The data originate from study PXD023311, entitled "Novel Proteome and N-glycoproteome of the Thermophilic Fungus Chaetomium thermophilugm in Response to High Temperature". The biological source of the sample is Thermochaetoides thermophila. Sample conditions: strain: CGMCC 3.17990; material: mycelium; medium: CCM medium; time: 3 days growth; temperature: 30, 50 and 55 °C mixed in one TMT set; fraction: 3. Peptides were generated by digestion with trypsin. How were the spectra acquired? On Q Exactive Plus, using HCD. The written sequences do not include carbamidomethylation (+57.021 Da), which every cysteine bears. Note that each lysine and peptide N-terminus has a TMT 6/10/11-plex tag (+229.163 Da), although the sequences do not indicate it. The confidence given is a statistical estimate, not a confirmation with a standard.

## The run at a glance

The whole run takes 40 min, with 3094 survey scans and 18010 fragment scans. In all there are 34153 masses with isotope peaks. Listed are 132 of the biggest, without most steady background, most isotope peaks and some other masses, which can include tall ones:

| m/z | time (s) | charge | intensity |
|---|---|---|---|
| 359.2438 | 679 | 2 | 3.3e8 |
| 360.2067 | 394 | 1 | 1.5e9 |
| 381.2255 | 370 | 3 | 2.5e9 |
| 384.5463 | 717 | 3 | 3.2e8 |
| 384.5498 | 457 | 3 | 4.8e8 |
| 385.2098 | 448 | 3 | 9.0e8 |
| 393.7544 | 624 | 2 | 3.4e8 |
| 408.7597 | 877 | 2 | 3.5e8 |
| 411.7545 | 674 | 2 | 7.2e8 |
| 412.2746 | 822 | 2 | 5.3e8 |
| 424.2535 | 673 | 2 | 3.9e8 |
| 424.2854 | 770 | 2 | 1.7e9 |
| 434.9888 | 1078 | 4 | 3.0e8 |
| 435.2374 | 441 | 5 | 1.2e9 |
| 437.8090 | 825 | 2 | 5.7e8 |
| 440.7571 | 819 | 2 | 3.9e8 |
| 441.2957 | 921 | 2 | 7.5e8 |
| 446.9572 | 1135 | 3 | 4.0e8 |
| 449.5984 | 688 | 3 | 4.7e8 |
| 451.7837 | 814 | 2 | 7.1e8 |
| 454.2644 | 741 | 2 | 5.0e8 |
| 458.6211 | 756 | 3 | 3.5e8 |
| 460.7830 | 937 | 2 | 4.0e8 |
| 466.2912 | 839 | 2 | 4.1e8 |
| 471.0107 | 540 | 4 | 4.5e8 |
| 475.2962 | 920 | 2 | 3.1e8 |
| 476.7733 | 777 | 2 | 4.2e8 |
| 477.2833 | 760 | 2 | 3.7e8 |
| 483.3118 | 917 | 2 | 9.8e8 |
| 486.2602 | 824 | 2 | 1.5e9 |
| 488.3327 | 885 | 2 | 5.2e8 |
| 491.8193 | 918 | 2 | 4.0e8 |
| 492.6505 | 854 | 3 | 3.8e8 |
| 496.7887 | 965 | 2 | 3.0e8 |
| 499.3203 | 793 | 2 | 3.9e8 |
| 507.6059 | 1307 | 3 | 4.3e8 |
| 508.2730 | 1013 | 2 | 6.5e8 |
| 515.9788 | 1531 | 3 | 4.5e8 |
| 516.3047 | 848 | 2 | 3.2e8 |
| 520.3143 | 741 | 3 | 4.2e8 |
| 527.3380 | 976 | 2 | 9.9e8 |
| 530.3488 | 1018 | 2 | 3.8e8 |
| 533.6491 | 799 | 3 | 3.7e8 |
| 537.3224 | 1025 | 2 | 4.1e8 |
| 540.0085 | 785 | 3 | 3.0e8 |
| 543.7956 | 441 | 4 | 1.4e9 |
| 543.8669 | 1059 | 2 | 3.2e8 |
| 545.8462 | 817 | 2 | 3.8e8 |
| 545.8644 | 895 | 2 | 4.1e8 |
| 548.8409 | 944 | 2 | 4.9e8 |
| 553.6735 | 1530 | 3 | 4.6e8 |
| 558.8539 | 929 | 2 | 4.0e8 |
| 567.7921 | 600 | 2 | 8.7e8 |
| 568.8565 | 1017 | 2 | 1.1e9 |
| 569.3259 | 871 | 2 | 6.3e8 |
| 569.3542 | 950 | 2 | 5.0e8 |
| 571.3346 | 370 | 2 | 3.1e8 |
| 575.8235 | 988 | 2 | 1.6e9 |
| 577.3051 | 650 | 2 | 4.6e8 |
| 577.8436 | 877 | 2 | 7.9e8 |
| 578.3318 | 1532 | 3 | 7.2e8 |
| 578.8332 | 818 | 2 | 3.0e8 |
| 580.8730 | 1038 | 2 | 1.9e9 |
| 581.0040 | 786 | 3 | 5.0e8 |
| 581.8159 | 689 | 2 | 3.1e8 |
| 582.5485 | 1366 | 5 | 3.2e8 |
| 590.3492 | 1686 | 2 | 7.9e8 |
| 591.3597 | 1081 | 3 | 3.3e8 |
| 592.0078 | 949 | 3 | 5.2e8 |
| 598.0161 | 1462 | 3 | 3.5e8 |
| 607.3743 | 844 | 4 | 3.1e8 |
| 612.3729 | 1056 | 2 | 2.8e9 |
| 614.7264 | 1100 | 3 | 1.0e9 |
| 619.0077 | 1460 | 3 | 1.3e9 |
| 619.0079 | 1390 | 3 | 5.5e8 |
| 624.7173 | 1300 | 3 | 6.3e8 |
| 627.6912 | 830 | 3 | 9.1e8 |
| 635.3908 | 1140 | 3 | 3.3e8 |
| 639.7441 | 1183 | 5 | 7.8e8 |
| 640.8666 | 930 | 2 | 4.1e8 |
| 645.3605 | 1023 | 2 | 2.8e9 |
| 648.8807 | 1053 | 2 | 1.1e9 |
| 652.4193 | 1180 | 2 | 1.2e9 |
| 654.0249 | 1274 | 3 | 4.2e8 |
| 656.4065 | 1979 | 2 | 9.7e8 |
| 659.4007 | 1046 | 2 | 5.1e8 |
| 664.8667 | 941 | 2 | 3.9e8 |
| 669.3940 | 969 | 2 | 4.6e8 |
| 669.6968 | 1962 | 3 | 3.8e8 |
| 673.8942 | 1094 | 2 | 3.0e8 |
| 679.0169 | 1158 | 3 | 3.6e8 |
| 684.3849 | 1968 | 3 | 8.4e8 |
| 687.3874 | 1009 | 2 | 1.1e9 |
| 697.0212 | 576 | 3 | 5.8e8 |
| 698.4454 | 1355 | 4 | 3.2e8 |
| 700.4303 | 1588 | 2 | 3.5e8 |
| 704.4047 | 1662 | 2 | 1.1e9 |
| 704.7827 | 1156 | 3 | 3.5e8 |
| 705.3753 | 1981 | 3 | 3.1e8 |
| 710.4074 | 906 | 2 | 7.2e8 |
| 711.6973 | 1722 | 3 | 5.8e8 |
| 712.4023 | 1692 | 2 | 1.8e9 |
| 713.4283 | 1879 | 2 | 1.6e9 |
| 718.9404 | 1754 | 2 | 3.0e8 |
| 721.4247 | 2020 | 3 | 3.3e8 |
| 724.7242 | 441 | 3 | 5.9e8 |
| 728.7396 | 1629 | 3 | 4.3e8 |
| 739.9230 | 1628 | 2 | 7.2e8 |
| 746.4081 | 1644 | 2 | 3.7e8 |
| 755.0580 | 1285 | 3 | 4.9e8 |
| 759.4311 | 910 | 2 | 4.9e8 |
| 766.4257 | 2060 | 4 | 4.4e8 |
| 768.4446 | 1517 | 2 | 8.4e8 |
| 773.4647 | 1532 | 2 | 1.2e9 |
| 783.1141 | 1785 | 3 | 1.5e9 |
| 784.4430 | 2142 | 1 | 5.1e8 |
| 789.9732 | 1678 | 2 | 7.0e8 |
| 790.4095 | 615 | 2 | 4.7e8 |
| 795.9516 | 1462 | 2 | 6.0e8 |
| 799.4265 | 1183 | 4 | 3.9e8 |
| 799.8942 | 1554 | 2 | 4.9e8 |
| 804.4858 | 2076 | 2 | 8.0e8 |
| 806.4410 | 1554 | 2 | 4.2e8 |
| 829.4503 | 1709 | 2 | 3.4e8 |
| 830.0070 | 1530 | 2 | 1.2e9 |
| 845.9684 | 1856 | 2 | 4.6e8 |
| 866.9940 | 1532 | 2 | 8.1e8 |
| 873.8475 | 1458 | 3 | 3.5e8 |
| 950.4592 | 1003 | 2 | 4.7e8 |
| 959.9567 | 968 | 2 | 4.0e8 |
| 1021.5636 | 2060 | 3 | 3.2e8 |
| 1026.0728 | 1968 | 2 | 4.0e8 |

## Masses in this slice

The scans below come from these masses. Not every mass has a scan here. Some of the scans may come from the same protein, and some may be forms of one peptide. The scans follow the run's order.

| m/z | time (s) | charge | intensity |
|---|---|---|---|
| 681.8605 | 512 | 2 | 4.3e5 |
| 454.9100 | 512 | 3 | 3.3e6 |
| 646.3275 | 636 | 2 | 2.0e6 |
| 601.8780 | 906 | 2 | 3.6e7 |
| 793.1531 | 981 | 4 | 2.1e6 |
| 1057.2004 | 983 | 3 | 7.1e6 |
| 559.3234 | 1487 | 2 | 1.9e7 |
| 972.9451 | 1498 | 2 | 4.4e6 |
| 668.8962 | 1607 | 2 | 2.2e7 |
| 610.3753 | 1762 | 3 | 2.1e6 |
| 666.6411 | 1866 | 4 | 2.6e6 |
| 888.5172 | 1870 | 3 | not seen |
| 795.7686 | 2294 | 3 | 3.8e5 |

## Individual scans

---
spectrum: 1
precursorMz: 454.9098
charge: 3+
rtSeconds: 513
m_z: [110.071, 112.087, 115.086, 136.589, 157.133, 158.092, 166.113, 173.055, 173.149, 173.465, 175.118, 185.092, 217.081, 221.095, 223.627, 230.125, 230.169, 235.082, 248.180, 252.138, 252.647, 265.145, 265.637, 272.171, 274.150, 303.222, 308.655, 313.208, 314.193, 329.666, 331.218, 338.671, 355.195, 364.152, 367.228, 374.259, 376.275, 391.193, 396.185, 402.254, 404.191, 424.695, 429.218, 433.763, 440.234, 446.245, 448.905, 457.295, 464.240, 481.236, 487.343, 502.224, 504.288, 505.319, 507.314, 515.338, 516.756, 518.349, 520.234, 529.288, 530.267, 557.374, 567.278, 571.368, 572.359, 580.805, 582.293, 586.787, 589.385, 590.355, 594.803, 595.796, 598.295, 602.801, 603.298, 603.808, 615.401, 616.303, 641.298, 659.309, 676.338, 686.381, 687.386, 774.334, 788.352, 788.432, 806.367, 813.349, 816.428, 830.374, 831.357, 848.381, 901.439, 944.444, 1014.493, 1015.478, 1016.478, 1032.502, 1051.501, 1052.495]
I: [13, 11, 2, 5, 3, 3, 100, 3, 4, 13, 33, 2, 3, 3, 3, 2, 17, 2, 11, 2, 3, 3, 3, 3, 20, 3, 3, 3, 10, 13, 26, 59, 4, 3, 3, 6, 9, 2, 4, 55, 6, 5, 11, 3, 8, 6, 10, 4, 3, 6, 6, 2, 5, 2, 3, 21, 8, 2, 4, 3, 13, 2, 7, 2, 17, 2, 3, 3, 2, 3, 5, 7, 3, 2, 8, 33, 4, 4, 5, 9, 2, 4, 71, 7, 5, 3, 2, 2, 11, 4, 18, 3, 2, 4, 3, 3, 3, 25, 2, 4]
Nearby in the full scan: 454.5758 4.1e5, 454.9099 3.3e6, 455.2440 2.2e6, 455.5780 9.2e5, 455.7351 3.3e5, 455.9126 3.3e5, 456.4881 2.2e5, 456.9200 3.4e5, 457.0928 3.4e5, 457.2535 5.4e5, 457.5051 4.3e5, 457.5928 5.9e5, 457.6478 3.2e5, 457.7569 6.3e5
Peptide candidates: {"TALGDETDRR": "99%"}
From: Uncharacterized protein (CTHT_0020030, G0S382, Chaetomium thermophilum)
What each peak is: 175.118 y1; 166.113 y2^2+; 446.245 y3; 223.627 y3^2+; 274.150 y4^2+; 676.338 y5; 338.671 y5^2+; 396.185 y6^2+; 848.381 y7; 424.695 y7^2+; 481.236 y8^2+; 516.756 y9^2+; 331.218 b1; 402.254 b2; 515.338 b3; 572.359 b4; 687.386 b5; 816.428 b6; 1032.502 b8; 594.803 b9^2+; 158.092 y1-17; 313.208 y2-18; 314.193 y2-17; 429.218 y3-17; 529.288 y4-18; 530.267 y4-17; 265.145 y4-18^2+; 265.637 y4-17^2+; 659.309 y5-17; 329.666 y5-18^2+; 774.334 y6-17; 830.374 y7-18; 831.357 y7-17; 944.444 y8-17; 1015.478 y9-17; 1014.493 b8-18; 303.222 a1; 374.259 a2; 487.343 a3; 788.432 a6; 448.905 precursor-18^3+; 173.055 int GD; 217.081 int TD; 502.224 int ETDR; 112.087 imm R-17; 230.169 intact tag; 1016.478 y9-17 13C

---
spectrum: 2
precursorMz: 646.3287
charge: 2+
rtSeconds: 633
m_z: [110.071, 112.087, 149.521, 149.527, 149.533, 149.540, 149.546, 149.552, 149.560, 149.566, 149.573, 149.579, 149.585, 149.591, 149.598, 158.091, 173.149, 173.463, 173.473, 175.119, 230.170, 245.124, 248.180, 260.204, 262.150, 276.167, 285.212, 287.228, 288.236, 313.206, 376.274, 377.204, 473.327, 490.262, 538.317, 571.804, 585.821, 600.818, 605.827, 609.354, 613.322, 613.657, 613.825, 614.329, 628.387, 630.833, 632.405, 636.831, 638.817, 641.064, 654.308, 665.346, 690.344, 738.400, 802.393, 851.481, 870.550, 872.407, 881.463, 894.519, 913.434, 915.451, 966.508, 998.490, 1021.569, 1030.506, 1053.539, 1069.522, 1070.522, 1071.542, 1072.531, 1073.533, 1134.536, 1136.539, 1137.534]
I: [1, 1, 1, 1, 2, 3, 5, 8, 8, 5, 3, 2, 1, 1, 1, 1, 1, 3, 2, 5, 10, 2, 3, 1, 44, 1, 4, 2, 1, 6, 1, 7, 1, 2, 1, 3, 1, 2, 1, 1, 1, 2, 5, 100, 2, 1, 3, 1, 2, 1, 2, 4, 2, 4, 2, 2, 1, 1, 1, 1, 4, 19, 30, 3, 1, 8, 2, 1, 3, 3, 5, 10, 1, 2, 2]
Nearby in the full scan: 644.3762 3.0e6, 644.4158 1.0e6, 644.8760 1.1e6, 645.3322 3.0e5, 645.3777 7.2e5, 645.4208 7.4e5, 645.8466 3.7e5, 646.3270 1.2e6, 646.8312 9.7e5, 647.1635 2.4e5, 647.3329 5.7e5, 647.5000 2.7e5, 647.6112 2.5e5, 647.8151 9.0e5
Peptide candidates: {"M[Oxidation]PQAELDSR": "99%"}
From: Zinc finger domain-containing protein (CTHT_0036810, G0S7M0, Chaetomium thermophilum)
What each peak is: 175.119 y1; 262.150 y2; 490.262 y4; 690.344 y6; 915.451 y8; 377.204 b1; 802.393 b5; 1030.506 b7; 158.091 y1-17; 245.124 y2-17; 538.317 b3-64; 609.354 b4-64; 738.400 b5-64; 851.481 b6-64; 966.508 b7-64; 1053.539 b8-64; 614.329 precursor-64^2+; 654.308 int PQAELD; 112.087 imm R-17; 230.170 intact tag

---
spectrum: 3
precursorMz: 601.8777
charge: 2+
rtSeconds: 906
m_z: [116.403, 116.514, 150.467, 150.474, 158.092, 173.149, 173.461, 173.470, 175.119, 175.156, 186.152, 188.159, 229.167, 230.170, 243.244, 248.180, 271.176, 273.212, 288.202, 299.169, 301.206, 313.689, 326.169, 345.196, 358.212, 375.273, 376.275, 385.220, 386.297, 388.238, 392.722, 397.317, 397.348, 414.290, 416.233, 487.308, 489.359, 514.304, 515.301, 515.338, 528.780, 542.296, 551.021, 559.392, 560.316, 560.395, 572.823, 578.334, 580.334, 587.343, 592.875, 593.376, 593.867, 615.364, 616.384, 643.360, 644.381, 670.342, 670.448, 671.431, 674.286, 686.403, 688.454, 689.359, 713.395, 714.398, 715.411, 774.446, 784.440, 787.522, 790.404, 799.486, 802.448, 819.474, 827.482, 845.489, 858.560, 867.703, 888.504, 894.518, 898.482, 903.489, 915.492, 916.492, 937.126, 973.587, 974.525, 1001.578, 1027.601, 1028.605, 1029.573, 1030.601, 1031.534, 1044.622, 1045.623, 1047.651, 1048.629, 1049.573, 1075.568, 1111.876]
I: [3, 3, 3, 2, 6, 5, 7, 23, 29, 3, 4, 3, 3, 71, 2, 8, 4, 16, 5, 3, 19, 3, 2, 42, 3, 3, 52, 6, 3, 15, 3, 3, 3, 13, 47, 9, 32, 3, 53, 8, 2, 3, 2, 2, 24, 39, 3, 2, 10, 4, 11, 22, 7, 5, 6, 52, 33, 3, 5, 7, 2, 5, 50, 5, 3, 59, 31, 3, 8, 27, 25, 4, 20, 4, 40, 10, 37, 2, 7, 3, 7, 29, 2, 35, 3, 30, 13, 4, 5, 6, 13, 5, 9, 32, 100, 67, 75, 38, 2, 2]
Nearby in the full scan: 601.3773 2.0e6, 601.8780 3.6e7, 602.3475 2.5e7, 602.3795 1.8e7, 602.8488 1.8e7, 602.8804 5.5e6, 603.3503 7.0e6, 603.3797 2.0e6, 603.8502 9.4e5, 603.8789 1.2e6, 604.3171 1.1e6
Peptide candidates: {"DAVQAIK": "99%"}
From: Putative RNA binding protein (CTHT_0067200, G0SGQ6, Chaetomium thermophilum)
What each peak is: 376.275 y1; 489.359 y2; 560.395 y3; 688.454 y4; 787.522 y5; 858.560 y6; 345.196 b1; 416.233 b2; 515.301 b3; 643.360 b4; 714.398 b5; 827.482 b6; 670.448 y4-18; 671.431 y4-17; 388.238 a2; 487.308 a3; 615.364 a4; 686.403 a5; 799.486 a6; 592.875 precursor-18^2+; 299.169 int AVQ; 230.170 intact tag
Looks chimeric with: ALTEASNLR (2+), giving 175.119 y1; 288.202 y2; 414.290 b2; 515.338 b3; 560.316 y5; 644.381 b4; 689.359 y6; 790.404 y7; 802.448 b6; 903.489 y8; 916.492 b7; 1029.573 b8

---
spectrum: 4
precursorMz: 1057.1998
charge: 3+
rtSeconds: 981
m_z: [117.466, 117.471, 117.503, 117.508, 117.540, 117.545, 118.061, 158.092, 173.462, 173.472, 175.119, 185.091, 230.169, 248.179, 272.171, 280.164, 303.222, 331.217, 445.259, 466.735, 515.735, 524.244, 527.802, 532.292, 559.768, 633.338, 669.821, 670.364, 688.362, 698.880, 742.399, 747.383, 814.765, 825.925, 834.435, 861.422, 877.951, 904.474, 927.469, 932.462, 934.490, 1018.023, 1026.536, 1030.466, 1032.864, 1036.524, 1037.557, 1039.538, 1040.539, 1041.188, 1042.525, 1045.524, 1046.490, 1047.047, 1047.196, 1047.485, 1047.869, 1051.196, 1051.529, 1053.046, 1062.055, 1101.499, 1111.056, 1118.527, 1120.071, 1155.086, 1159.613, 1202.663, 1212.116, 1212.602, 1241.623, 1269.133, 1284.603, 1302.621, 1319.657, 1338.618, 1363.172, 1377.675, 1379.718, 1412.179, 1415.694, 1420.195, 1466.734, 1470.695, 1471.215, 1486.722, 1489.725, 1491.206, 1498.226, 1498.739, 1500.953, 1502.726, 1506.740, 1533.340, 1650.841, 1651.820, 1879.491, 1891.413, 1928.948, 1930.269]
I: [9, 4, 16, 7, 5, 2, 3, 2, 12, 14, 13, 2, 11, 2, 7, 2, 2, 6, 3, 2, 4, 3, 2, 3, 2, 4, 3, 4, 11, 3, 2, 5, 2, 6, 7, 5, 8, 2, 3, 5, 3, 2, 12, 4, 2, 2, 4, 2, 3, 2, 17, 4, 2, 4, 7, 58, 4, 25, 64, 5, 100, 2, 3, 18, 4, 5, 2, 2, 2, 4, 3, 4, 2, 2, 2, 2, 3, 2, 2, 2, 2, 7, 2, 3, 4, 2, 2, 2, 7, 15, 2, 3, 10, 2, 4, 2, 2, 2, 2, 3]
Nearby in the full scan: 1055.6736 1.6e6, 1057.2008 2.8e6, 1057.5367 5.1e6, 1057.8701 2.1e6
Peptide candidates: {"TNSTNNADAPSLSPSSGPSTPLRPSSIER": "99%"}
From: Uncharacterized protein (CTHT_0057340, G0SCI4, Chaetomium thermophilum)
What each peak is: 175.119 y1; 688.362 y6; 527.802 y9^2+; 670.364 y12^2+; 698.880 y13^2+; 742.399 y14^2+; 834.435 y16^2+; 877.951 y17^2+; 934.490 y18^2+; 1026.536 y20^2+; 1062.055 y21^2+; 1155.086 y23^2+; 1212.116 y24^2+; 1269.133 y25^2+; 1319.657 y26^2+; 1363.172 y27^2+; 1420.195 y28^2+; 331.217 b1; 445.259 b2; 532.292 b3; 633.338 b4; 747.383 b5; 861.422 b6; 932.462 b7; 1047.485 b8; 1118.527 b9; 1302.621 b11; 1415.694 b12; 1502.726 b13; 1241.623 b23^2+; 1498.226 b28^2+; 158.092 y1-17; 1379.718 y13-17; 1650.841 y16-17; 825.925 y16-17^2+; 1018.023 y20-17^2+; 1053.046 y21-18^2+; 1111.056 y22-17^2+; 1030.466 b8-17; 1101.499 b9-17; 1284.603 b11-18; 1489.725 b28-17^2+; 303.222 a1; 1051.196 precursor-18^3+; 1051.529 precursor-17^3+; 185.091 int PS; 230.169 intact tag; 1498.739 b28^2+ 13C

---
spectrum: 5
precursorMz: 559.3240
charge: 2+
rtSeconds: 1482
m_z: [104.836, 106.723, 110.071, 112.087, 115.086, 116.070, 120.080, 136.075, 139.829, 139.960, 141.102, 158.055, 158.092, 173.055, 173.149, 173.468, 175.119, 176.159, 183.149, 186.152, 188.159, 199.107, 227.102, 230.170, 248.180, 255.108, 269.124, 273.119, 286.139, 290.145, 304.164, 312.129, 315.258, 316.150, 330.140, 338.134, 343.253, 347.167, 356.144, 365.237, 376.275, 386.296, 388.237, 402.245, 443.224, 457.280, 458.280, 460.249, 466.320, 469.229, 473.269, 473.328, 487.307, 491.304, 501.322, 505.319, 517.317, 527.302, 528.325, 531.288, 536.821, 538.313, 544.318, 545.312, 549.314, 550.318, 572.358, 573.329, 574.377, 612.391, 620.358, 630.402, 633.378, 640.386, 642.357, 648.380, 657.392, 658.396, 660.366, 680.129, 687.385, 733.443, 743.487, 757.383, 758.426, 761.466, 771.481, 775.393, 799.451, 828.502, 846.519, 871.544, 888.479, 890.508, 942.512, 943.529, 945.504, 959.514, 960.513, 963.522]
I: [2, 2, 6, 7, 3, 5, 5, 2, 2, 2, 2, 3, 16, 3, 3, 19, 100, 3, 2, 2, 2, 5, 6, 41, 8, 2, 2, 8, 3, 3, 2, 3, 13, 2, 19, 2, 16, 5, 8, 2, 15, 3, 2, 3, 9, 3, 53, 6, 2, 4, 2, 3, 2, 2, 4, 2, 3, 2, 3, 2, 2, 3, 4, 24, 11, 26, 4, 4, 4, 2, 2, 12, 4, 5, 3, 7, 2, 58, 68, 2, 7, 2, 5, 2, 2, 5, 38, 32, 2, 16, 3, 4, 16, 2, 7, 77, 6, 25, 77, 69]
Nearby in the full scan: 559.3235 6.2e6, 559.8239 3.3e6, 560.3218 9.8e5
Peptide candidates: {"IDSLLGDR": "99%"}
From: Uncharacterized protein (CTHT_0039320, G0S3Y5, Chaetomium thermophilum)
What each peak is: 175.119 y1; 290.145 y2; 347.167 y3; 460.249 y4; 573.329 y5; 660.366 y6; 775.393 y7; 343.253 b1; 458.280 b2; 545.312 b3; 658.396 b4; 771.481 b5; 828.502 b6; 943.529 b7; 158.092 y1-17; 273.119 y2-17; 330.140 y3-17; 443.224 y4-17; 642.357 y6-18; 757.383 y7-18; 527.302 b3-18; 640.386 b4-18; 315.258 a1; 517.317 a3; 630.402 a4; 743.487 a5; 550.318 precursor-18^2+; 173.055 int GD; 286.139 int LGD; 316.150 int DSL; 112.087 imm R-17; 230.170 intact tag

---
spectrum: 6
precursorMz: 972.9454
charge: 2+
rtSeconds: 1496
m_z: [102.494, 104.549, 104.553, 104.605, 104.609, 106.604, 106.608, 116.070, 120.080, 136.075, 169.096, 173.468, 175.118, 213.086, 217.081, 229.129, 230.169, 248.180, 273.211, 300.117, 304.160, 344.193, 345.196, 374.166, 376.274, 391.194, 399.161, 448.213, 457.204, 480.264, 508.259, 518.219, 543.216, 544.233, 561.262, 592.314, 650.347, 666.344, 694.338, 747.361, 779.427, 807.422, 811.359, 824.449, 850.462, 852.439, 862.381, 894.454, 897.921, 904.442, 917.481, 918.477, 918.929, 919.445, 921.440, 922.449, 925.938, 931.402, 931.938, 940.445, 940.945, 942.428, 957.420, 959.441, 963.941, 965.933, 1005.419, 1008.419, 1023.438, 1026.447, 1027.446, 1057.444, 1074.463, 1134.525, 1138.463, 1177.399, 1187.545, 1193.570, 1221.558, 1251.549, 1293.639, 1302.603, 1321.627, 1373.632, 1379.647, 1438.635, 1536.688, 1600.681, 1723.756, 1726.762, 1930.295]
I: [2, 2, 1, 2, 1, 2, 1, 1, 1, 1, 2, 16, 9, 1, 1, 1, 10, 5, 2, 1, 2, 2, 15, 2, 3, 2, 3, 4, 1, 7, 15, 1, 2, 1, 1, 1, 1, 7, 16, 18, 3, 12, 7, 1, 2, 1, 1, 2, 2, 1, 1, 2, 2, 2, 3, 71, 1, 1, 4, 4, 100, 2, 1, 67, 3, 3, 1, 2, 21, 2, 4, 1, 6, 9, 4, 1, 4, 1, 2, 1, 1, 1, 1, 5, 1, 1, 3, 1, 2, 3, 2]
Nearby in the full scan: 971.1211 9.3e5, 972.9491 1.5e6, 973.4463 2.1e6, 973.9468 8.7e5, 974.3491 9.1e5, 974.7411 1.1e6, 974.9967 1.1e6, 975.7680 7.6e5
Peptide candidates: {"DYWIDPDSVSM[Oxidation]SER": "99%"}
From: DUF7707 domain-containing protein (CTHT_0056530, G0SCA5, Chaetomium thermophilum)
What each peak is: 175.118 y1; 304.160 y2; 391.194 y3; 811.359 y7; 1023.438 y9; 1138.463 y10; 1251.549 y11; 1600.681 y13; 345.196 b1; 508.259 b2; 694.338 b3; 807.422 b4; 922.449 b5; 1134.525 b7; 1221.558 b8; 374.166 y3-17; 561.262 y5-64; 747.361 y7-64; 959.441 y9-64; 1005.419 y9-18; 1074.463 y10-64; 1187.545 y11-64; 1373.632 y12-64; 904.442 b5-18; 1536.688 b11-18; 480.264 a2; 666.344 a3; 779.427 a4; 894.454 a5; 1193.570 a8; 940.945 precursor-64^2+; 963.941 precursor-18^2+; 300.117 int PDS; 136.075 imm Y; 230.169 intact tag

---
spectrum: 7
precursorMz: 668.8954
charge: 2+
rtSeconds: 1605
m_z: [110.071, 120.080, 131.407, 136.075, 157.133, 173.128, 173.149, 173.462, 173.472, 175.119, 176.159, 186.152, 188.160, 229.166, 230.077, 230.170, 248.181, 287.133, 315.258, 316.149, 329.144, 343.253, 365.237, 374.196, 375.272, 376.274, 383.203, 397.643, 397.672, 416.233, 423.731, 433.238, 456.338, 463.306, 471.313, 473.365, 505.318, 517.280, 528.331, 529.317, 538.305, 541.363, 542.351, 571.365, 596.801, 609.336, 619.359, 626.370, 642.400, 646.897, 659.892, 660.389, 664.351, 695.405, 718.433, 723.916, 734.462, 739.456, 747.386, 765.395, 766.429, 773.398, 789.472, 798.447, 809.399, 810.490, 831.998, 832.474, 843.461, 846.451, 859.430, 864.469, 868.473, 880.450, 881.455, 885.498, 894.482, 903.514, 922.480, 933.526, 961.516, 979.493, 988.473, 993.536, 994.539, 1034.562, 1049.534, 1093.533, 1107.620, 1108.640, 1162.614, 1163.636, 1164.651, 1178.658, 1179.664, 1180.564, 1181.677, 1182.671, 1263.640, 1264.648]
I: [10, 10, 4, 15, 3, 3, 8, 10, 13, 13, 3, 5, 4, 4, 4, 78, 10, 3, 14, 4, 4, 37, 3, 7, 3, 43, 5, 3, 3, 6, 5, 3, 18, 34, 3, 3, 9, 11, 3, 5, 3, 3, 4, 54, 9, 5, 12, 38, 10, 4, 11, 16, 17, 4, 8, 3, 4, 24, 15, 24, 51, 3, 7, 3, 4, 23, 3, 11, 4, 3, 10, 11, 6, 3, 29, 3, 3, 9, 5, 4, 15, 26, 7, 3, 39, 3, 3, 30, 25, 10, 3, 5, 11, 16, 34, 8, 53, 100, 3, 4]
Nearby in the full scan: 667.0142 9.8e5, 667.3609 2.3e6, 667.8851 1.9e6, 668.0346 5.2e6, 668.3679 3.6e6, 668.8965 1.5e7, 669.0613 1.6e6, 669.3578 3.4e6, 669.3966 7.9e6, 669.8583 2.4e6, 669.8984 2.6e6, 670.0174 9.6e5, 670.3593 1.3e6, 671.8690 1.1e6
Peptide candidates: {"LLDFNEK": "99%"}
From: Zinc finger domain-containing protein (CTHT_0036810, G0S7M0, Chaetomium thermophilum)
What each peak is: 376.274 y1; 505.318 y2; 619.359 y3; 766.429 y4; 881.455 y5; 994.539 y6; 343.253 b1; 456.338 b2; 571.365 b3; 718.433 b4; 832.474 b5; 961.516 b6; 315.258 a1; 933.526 a6; 659.892 precursor-18^2+; 660.389 precursor-17^2+; 120.080 imm F; 230.170 intact tag
Looks chimeric with: EGTFTVDNVALYSK (3+), giving 416.233 b2; 463.306 y2; 517.280 b3; 626.370 y3; 664.351 b4; 739.456 y4; 765.395 b5; 810.490 y5; 864.469 b6; 979.493 b7; 1093.533 b8; 1263.640 b10

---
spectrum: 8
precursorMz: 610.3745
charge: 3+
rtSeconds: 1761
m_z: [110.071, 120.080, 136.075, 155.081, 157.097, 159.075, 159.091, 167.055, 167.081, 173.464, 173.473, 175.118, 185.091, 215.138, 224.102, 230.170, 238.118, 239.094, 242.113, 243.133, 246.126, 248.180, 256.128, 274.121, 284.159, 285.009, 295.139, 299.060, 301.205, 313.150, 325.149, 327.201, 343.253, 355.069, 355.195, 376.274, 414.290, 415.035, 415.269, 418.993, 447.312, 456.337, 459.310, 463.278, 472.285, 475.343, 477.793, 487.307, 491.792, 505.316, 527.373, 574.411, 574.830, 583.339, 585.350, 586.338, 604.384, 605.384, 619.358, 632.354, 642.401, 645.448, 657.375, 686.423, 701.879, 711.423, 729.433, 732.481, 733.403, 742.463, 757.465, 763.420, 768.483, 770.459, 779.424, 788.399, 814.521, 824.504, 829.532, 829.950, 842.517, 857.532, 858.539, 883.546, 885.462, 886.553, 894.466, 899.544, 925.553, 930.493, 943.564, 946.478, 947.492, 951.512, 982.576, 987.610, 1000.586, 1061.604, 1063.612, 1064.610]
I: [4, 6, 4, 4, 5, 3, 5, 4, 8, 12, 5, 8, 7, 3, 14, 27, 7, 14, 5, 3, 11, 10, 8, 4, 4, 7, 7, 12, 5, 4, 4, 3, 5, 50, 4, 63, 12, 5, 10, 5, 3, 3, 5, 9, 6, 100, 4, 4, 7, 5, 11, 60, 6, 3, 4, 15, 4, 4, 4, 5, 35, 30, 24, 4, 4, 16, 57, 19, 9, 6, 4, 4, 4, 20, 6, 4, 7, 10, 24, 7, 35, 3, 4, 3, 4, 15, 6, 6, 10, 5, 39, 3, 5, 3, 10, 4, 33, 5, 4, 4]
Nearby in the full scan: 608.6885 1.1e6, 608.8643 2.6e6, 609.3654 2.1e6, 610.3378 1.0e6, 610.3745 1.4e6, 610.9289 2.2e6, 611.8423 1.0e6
Peptide candidates: {"AILDSLTGPSAVVK": "99%"}
From: nitric oxide dioxygenase (CTHT_0019520, G0S336, Chaetomium thermophilum)
What each peak is: 376.274 y1; 475.343 y2; 574.411 y3; 645.448 y4; 732.481 y5; 829.532 y6; 415.269 y6^2+; 886.553 y7; 987.610 y8; 301.205 b1; 414.290 b2; 527.373 b3; 642.401 b4; 729.433 b5; 842.517 b6; 943.564 b7; 1000.586 b8; 711.423 b5-18; 824.504 b6-18; 925.553 b7-18; 982.576 b8-18; 814.521 a6; 155.081 int GP; 157.097 int PS-28; 159.075 int TG; 167.081 int PS-18; 185.091 int PS; 215.138 int LT; 224.102 int GPS-18; 238.118 int TGP-18; 242.113 int GPS; 256.128 int TGP; 313.150 int GPSA; 355.195 int PSAV; 230.170 intact tag

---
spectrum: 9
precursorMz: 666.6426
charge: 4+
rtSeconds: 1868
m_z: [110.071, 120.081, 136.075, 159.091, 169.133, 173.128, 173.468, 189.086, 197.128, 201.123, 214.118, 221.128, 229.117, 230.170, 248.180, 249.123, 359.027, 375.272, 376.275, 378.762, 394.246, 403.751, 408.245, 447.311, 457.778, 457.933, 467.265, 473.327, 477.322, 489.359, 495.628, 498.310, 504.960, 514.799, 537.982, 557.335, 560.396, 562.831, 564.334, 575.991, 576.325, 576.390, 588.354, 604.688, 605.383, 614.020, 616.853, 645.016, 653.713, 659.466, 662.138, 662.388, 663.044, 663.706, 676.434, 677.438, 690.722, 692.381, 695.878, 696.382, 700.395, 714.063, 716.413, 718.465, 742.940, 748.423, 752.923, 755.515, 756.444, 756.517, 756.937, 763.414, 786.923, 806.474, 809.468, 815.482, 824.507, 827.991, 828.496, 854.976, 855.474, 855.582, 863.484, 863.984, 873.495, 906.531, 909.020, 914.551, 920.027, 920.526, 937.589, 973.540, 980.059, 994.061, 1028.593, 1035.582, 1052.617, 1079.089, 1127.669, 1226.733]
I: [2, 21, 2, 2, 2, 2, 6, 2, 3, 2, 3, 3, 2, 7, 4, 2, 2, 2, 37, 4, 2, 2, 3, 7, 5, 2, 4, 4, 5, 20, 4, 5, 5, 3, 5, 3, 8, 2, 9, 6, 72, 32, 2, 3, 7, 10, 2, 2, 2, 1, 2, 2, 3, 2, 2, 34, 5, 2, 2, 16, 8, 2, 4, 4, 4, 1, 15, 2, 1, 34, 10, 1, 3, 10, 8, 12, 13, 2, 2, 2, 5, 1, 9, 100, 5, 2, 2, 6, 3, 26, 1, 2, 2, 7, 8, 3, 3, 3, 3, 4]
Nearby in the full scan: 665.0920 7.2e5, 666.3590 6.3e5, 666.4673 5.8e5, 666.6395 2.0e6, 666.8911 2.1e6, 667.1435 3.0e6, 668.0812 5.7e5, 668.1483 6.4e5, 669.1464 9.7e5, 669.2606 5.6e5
Peptide candidates: {"HRKDEFQLVDIFTSLK": "98%"}
From: Uncharacterized protein (CTHT_0020030, G0S382, Chaetomium thermophilum)
What each peak is: 376.275 y1; 489.359 y2; 576.390 y3; 677.438 y4; 824.507 y5; 937.589 y6; 1052.617 y7; 498.310 b4^2+; 562.831 b5^2+; 700.395 b7^2+; 467.265 b7^3+; 756.937 b8^2+; 504.960 b8^3+; 806.474 b9^2+; 537.982 b9^3+; 863.984 b10^2+; 576.325 b10^3+; 920.526 b11^2+; 614.020 b11^3+; 994.061 b12^2+; 663.044 b12^3+; 403.751 y5-18^2+; 1035.582 y7-17; 748.423 b8-17^2+; 854.976 b10-18^2+; 855.474 b10-17^2+; 1079.089 b14-18^2+; 662.138 precursor-18^4+; 662.388 precursor-17^4+; 173.128 int SL-28; 189.086 int TS; 201.123 int SL; 221.128 int FT-28; 229.117 int DI; 249.123 int FT; 110.071 imm H; 120.081 imm F; 230.170 intact tag

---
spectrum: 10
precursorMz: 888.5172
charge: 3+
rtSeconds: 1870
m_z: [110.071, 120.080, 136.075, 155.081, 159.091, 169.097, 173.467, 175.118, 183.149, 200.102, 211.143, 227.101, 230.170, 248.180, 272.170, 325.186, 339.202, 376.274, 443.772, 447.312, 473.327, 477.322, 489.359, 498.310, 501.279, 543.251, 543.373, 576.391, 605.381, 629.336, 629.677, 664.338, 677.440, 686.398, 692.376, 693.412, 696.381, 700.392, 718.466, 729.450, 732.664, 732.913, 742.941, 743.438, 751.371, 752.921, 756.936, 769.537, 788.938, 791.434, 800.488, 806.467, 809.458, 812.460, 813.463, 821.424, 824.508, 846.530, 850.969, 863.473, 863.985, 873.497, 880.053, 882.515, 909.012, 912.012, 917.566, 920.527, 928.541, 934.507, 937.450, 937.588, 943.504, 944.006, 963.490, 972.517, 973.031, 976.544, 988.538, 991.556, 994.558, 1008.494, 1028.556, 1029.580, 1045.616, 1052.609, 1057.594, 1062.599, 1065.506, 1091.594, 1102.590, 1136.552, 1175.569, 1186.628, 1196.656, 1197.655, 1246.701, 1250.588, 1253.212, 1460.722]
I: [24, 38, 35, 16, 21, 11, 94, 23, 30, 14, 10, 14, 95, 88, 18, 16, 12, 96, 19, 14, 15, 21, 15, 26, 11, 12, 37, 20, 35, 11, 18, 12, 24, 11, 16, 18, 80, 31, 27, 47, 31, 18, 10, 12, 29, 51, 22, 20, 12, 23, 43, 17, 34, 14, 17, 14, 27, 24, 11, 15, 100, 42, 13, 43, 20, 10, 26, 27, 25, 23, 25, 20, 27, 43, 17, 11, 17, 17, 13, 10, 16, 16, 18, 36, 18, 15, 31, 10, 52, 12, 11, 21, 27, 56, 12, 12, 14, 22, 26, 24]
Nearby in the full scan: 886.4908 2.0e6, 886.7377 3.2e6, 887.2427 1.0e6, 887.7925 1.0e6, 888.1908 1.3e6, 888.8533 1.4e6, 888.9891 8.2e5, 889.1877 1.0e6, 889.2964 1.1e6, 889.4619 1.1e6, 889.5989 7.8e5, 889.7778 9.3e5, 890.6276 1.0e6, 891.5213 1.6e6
Same neutral mass as scan 9, at another charge and at about the same time. Recurring here: scan 9's b11^2+, y1, y2, y3, y4, y5, y6 and y7.
Peptide candidates: {"HRKDEFQLVDIFTSLK": "99%"}
From: Uncharacterized protein (CTHT_0020030, G0S382, Chaetomium thermophilum)
What each peak is: 376.274 y1; 489.359 y2; 576.391 y3; 677.440 y4; 824.508 y5; 937.588 y6; 1052.609 y7; 498.310 b4^2+; 700.392 b7^2+; 756.936 b8^2+; 806.467 b9^2+; 863.985 b10^2+; 920.527 b11^2+; 1062.599 y14-17^2+; 912.012 b11-17^2+; 882.515 precursor-18^3+; 110.071 imm H; 120.080 imm F; 230.170 intact tag

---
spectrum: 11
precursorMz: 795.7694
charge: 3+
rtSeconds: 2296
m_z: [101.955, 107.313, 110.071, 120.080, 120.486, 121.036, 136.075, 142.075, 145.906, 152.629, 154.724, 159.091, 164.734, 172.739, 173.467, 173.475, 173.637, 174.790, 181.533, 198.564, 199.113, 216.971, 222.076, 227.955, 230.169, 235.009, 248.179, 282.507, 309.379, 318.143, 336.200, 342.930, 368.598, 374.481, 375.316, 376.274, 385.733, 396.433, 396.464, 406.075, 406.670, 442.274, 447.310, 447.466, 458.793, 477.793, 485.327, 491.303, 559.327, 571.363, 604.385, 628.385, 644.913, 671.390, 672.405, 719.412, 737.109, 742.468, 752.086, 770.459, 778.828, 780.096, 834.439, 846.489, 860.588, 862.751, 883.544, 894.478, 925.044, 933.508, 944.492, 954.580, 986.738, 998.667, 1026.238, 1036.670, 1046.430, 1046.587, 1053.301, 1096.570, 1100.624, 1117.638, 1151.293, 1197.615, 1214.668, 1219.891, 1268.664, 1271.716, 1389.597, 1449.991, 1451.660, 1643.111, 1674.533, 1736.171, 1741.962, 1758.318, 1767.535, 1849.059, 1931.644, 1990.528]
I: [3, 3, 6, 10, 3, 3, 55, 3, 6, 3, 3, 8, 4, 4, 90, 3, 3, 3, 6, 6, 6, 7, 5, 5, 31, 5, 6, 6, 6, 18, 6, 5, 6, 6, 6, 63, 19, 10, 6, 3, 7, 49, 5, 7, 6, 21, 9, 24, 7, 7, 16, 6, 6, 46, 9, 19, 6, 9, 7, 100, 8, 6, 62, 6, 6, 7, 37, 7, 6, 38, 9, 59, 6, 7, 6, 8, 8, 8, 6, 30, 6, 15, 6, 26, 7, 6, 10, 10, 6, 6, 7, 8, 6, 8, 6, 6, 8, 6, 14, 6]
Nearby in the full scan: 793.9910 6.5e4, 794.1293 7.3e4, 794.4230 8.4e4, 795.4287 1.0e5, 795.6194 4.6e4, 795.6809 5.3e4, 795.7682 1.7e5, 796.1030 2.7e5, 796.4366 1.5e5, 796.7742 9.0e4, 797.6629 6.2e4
Peptide candidates: {"ALAN[Deamidated]AVLAYATYVDDLDK": "95%"}
From: nitric oxide dioxygenase (CTHT_0019520, G0S336, Chaetomium thermophilum)
What each peak is: 376.274 y1; 491.303 y2; 604.385 y3; 719.412 y4; 834.439 y5; 933.508 y6; 1096.570 y7; 1197.615 y8; 1268.664 y9; 485.327 b3; 671.390 b5; 770.459 b6; 883.544 b7; 954.580 b8; 1117.638 b9; 1100.624 b9-17; 1271.716 b11-18; 742.468 a6; 136.075 imm Y; 230.169 intact tag

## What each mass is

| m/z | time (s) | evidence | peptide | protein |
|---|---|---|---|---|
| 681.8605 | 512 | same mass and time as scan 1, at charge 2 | TALGDETDRR | Uncharacterized protein (G0S382) |
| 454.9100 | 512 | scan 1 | TALGDETDRR | Uncharacterized protein (G0S382) |
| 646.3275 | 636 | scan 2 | M[Oxidation]PQAELDSR | Zinc finger domain-containing protein (G0S7M0) |
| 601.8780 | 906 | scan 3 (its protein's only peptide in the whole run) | DAVQAIK | Putative RNA binding protein (G0SGQ6) (rests on one peptide) |
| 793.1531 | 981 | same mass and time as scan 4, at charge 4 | TNSTNNADAPSLSPSSGPSTPLRPSSIER | Uncharacterized protein (G0SCI4) |
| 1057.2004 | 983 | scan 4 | TNSTNNADAPSLSPSSGPSTPLRPSSIER | Uncharacterized protein (G0SCI4) |
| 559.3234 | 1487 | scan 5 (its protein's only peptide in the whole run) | IDSLLGDR | Uncharacterized protein (G0S3Y5) (rests on one peptide) |
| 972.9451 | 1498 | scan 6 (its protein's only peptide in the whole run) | DYWIDPDSVSM[Oxidation]SER | DUF7707 domain-containing protein (G0SCA5) (rests on one peptide) |
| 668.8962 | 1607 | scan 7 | LLDFNEK | Zinc finger domain-containing protein (G0S7M0) |
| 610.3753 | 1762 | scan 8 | AILDSLTGPSAVVK | nitric oxide dioxygenase (G0S336) |
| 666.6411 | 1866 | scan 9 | HRKDEFQLVDIFTSLK | Uncharacterized protein (G0S382) |
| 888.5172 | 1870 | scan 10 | HRKDEFQLVDIFTSLK | Uncharacterized protein (G0S382) |
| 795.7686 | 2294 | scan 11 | ALAN[Deamidated]AVLAYATYVDDLDK | nitric oxide dioxygenase (G0S336) |

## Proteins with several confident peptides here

- Scans 1, 9 and 10: 2 peptides of Uncharacterized protein (CTHT_0020030, G0S382, Chaetomium thermophilum). These scans cover residues 263-272 and 502-517 of its 531 residues.
- Scans 2 and 7: 2 peptides of Zinc finger domain-containing protein (CTHT_0036810, G0S7M0, Chaetomium thermophilum). These scans cover residues 15-23 and 285-291 of its 317 residues.
- Scans 8 and 11: 2 peptides of nitric oxide dioxygenase (CTHT_0019520, G0S336, Chaetomium thermophilum). These scans cover residues 59-76 and 292-305 of its 421 residues.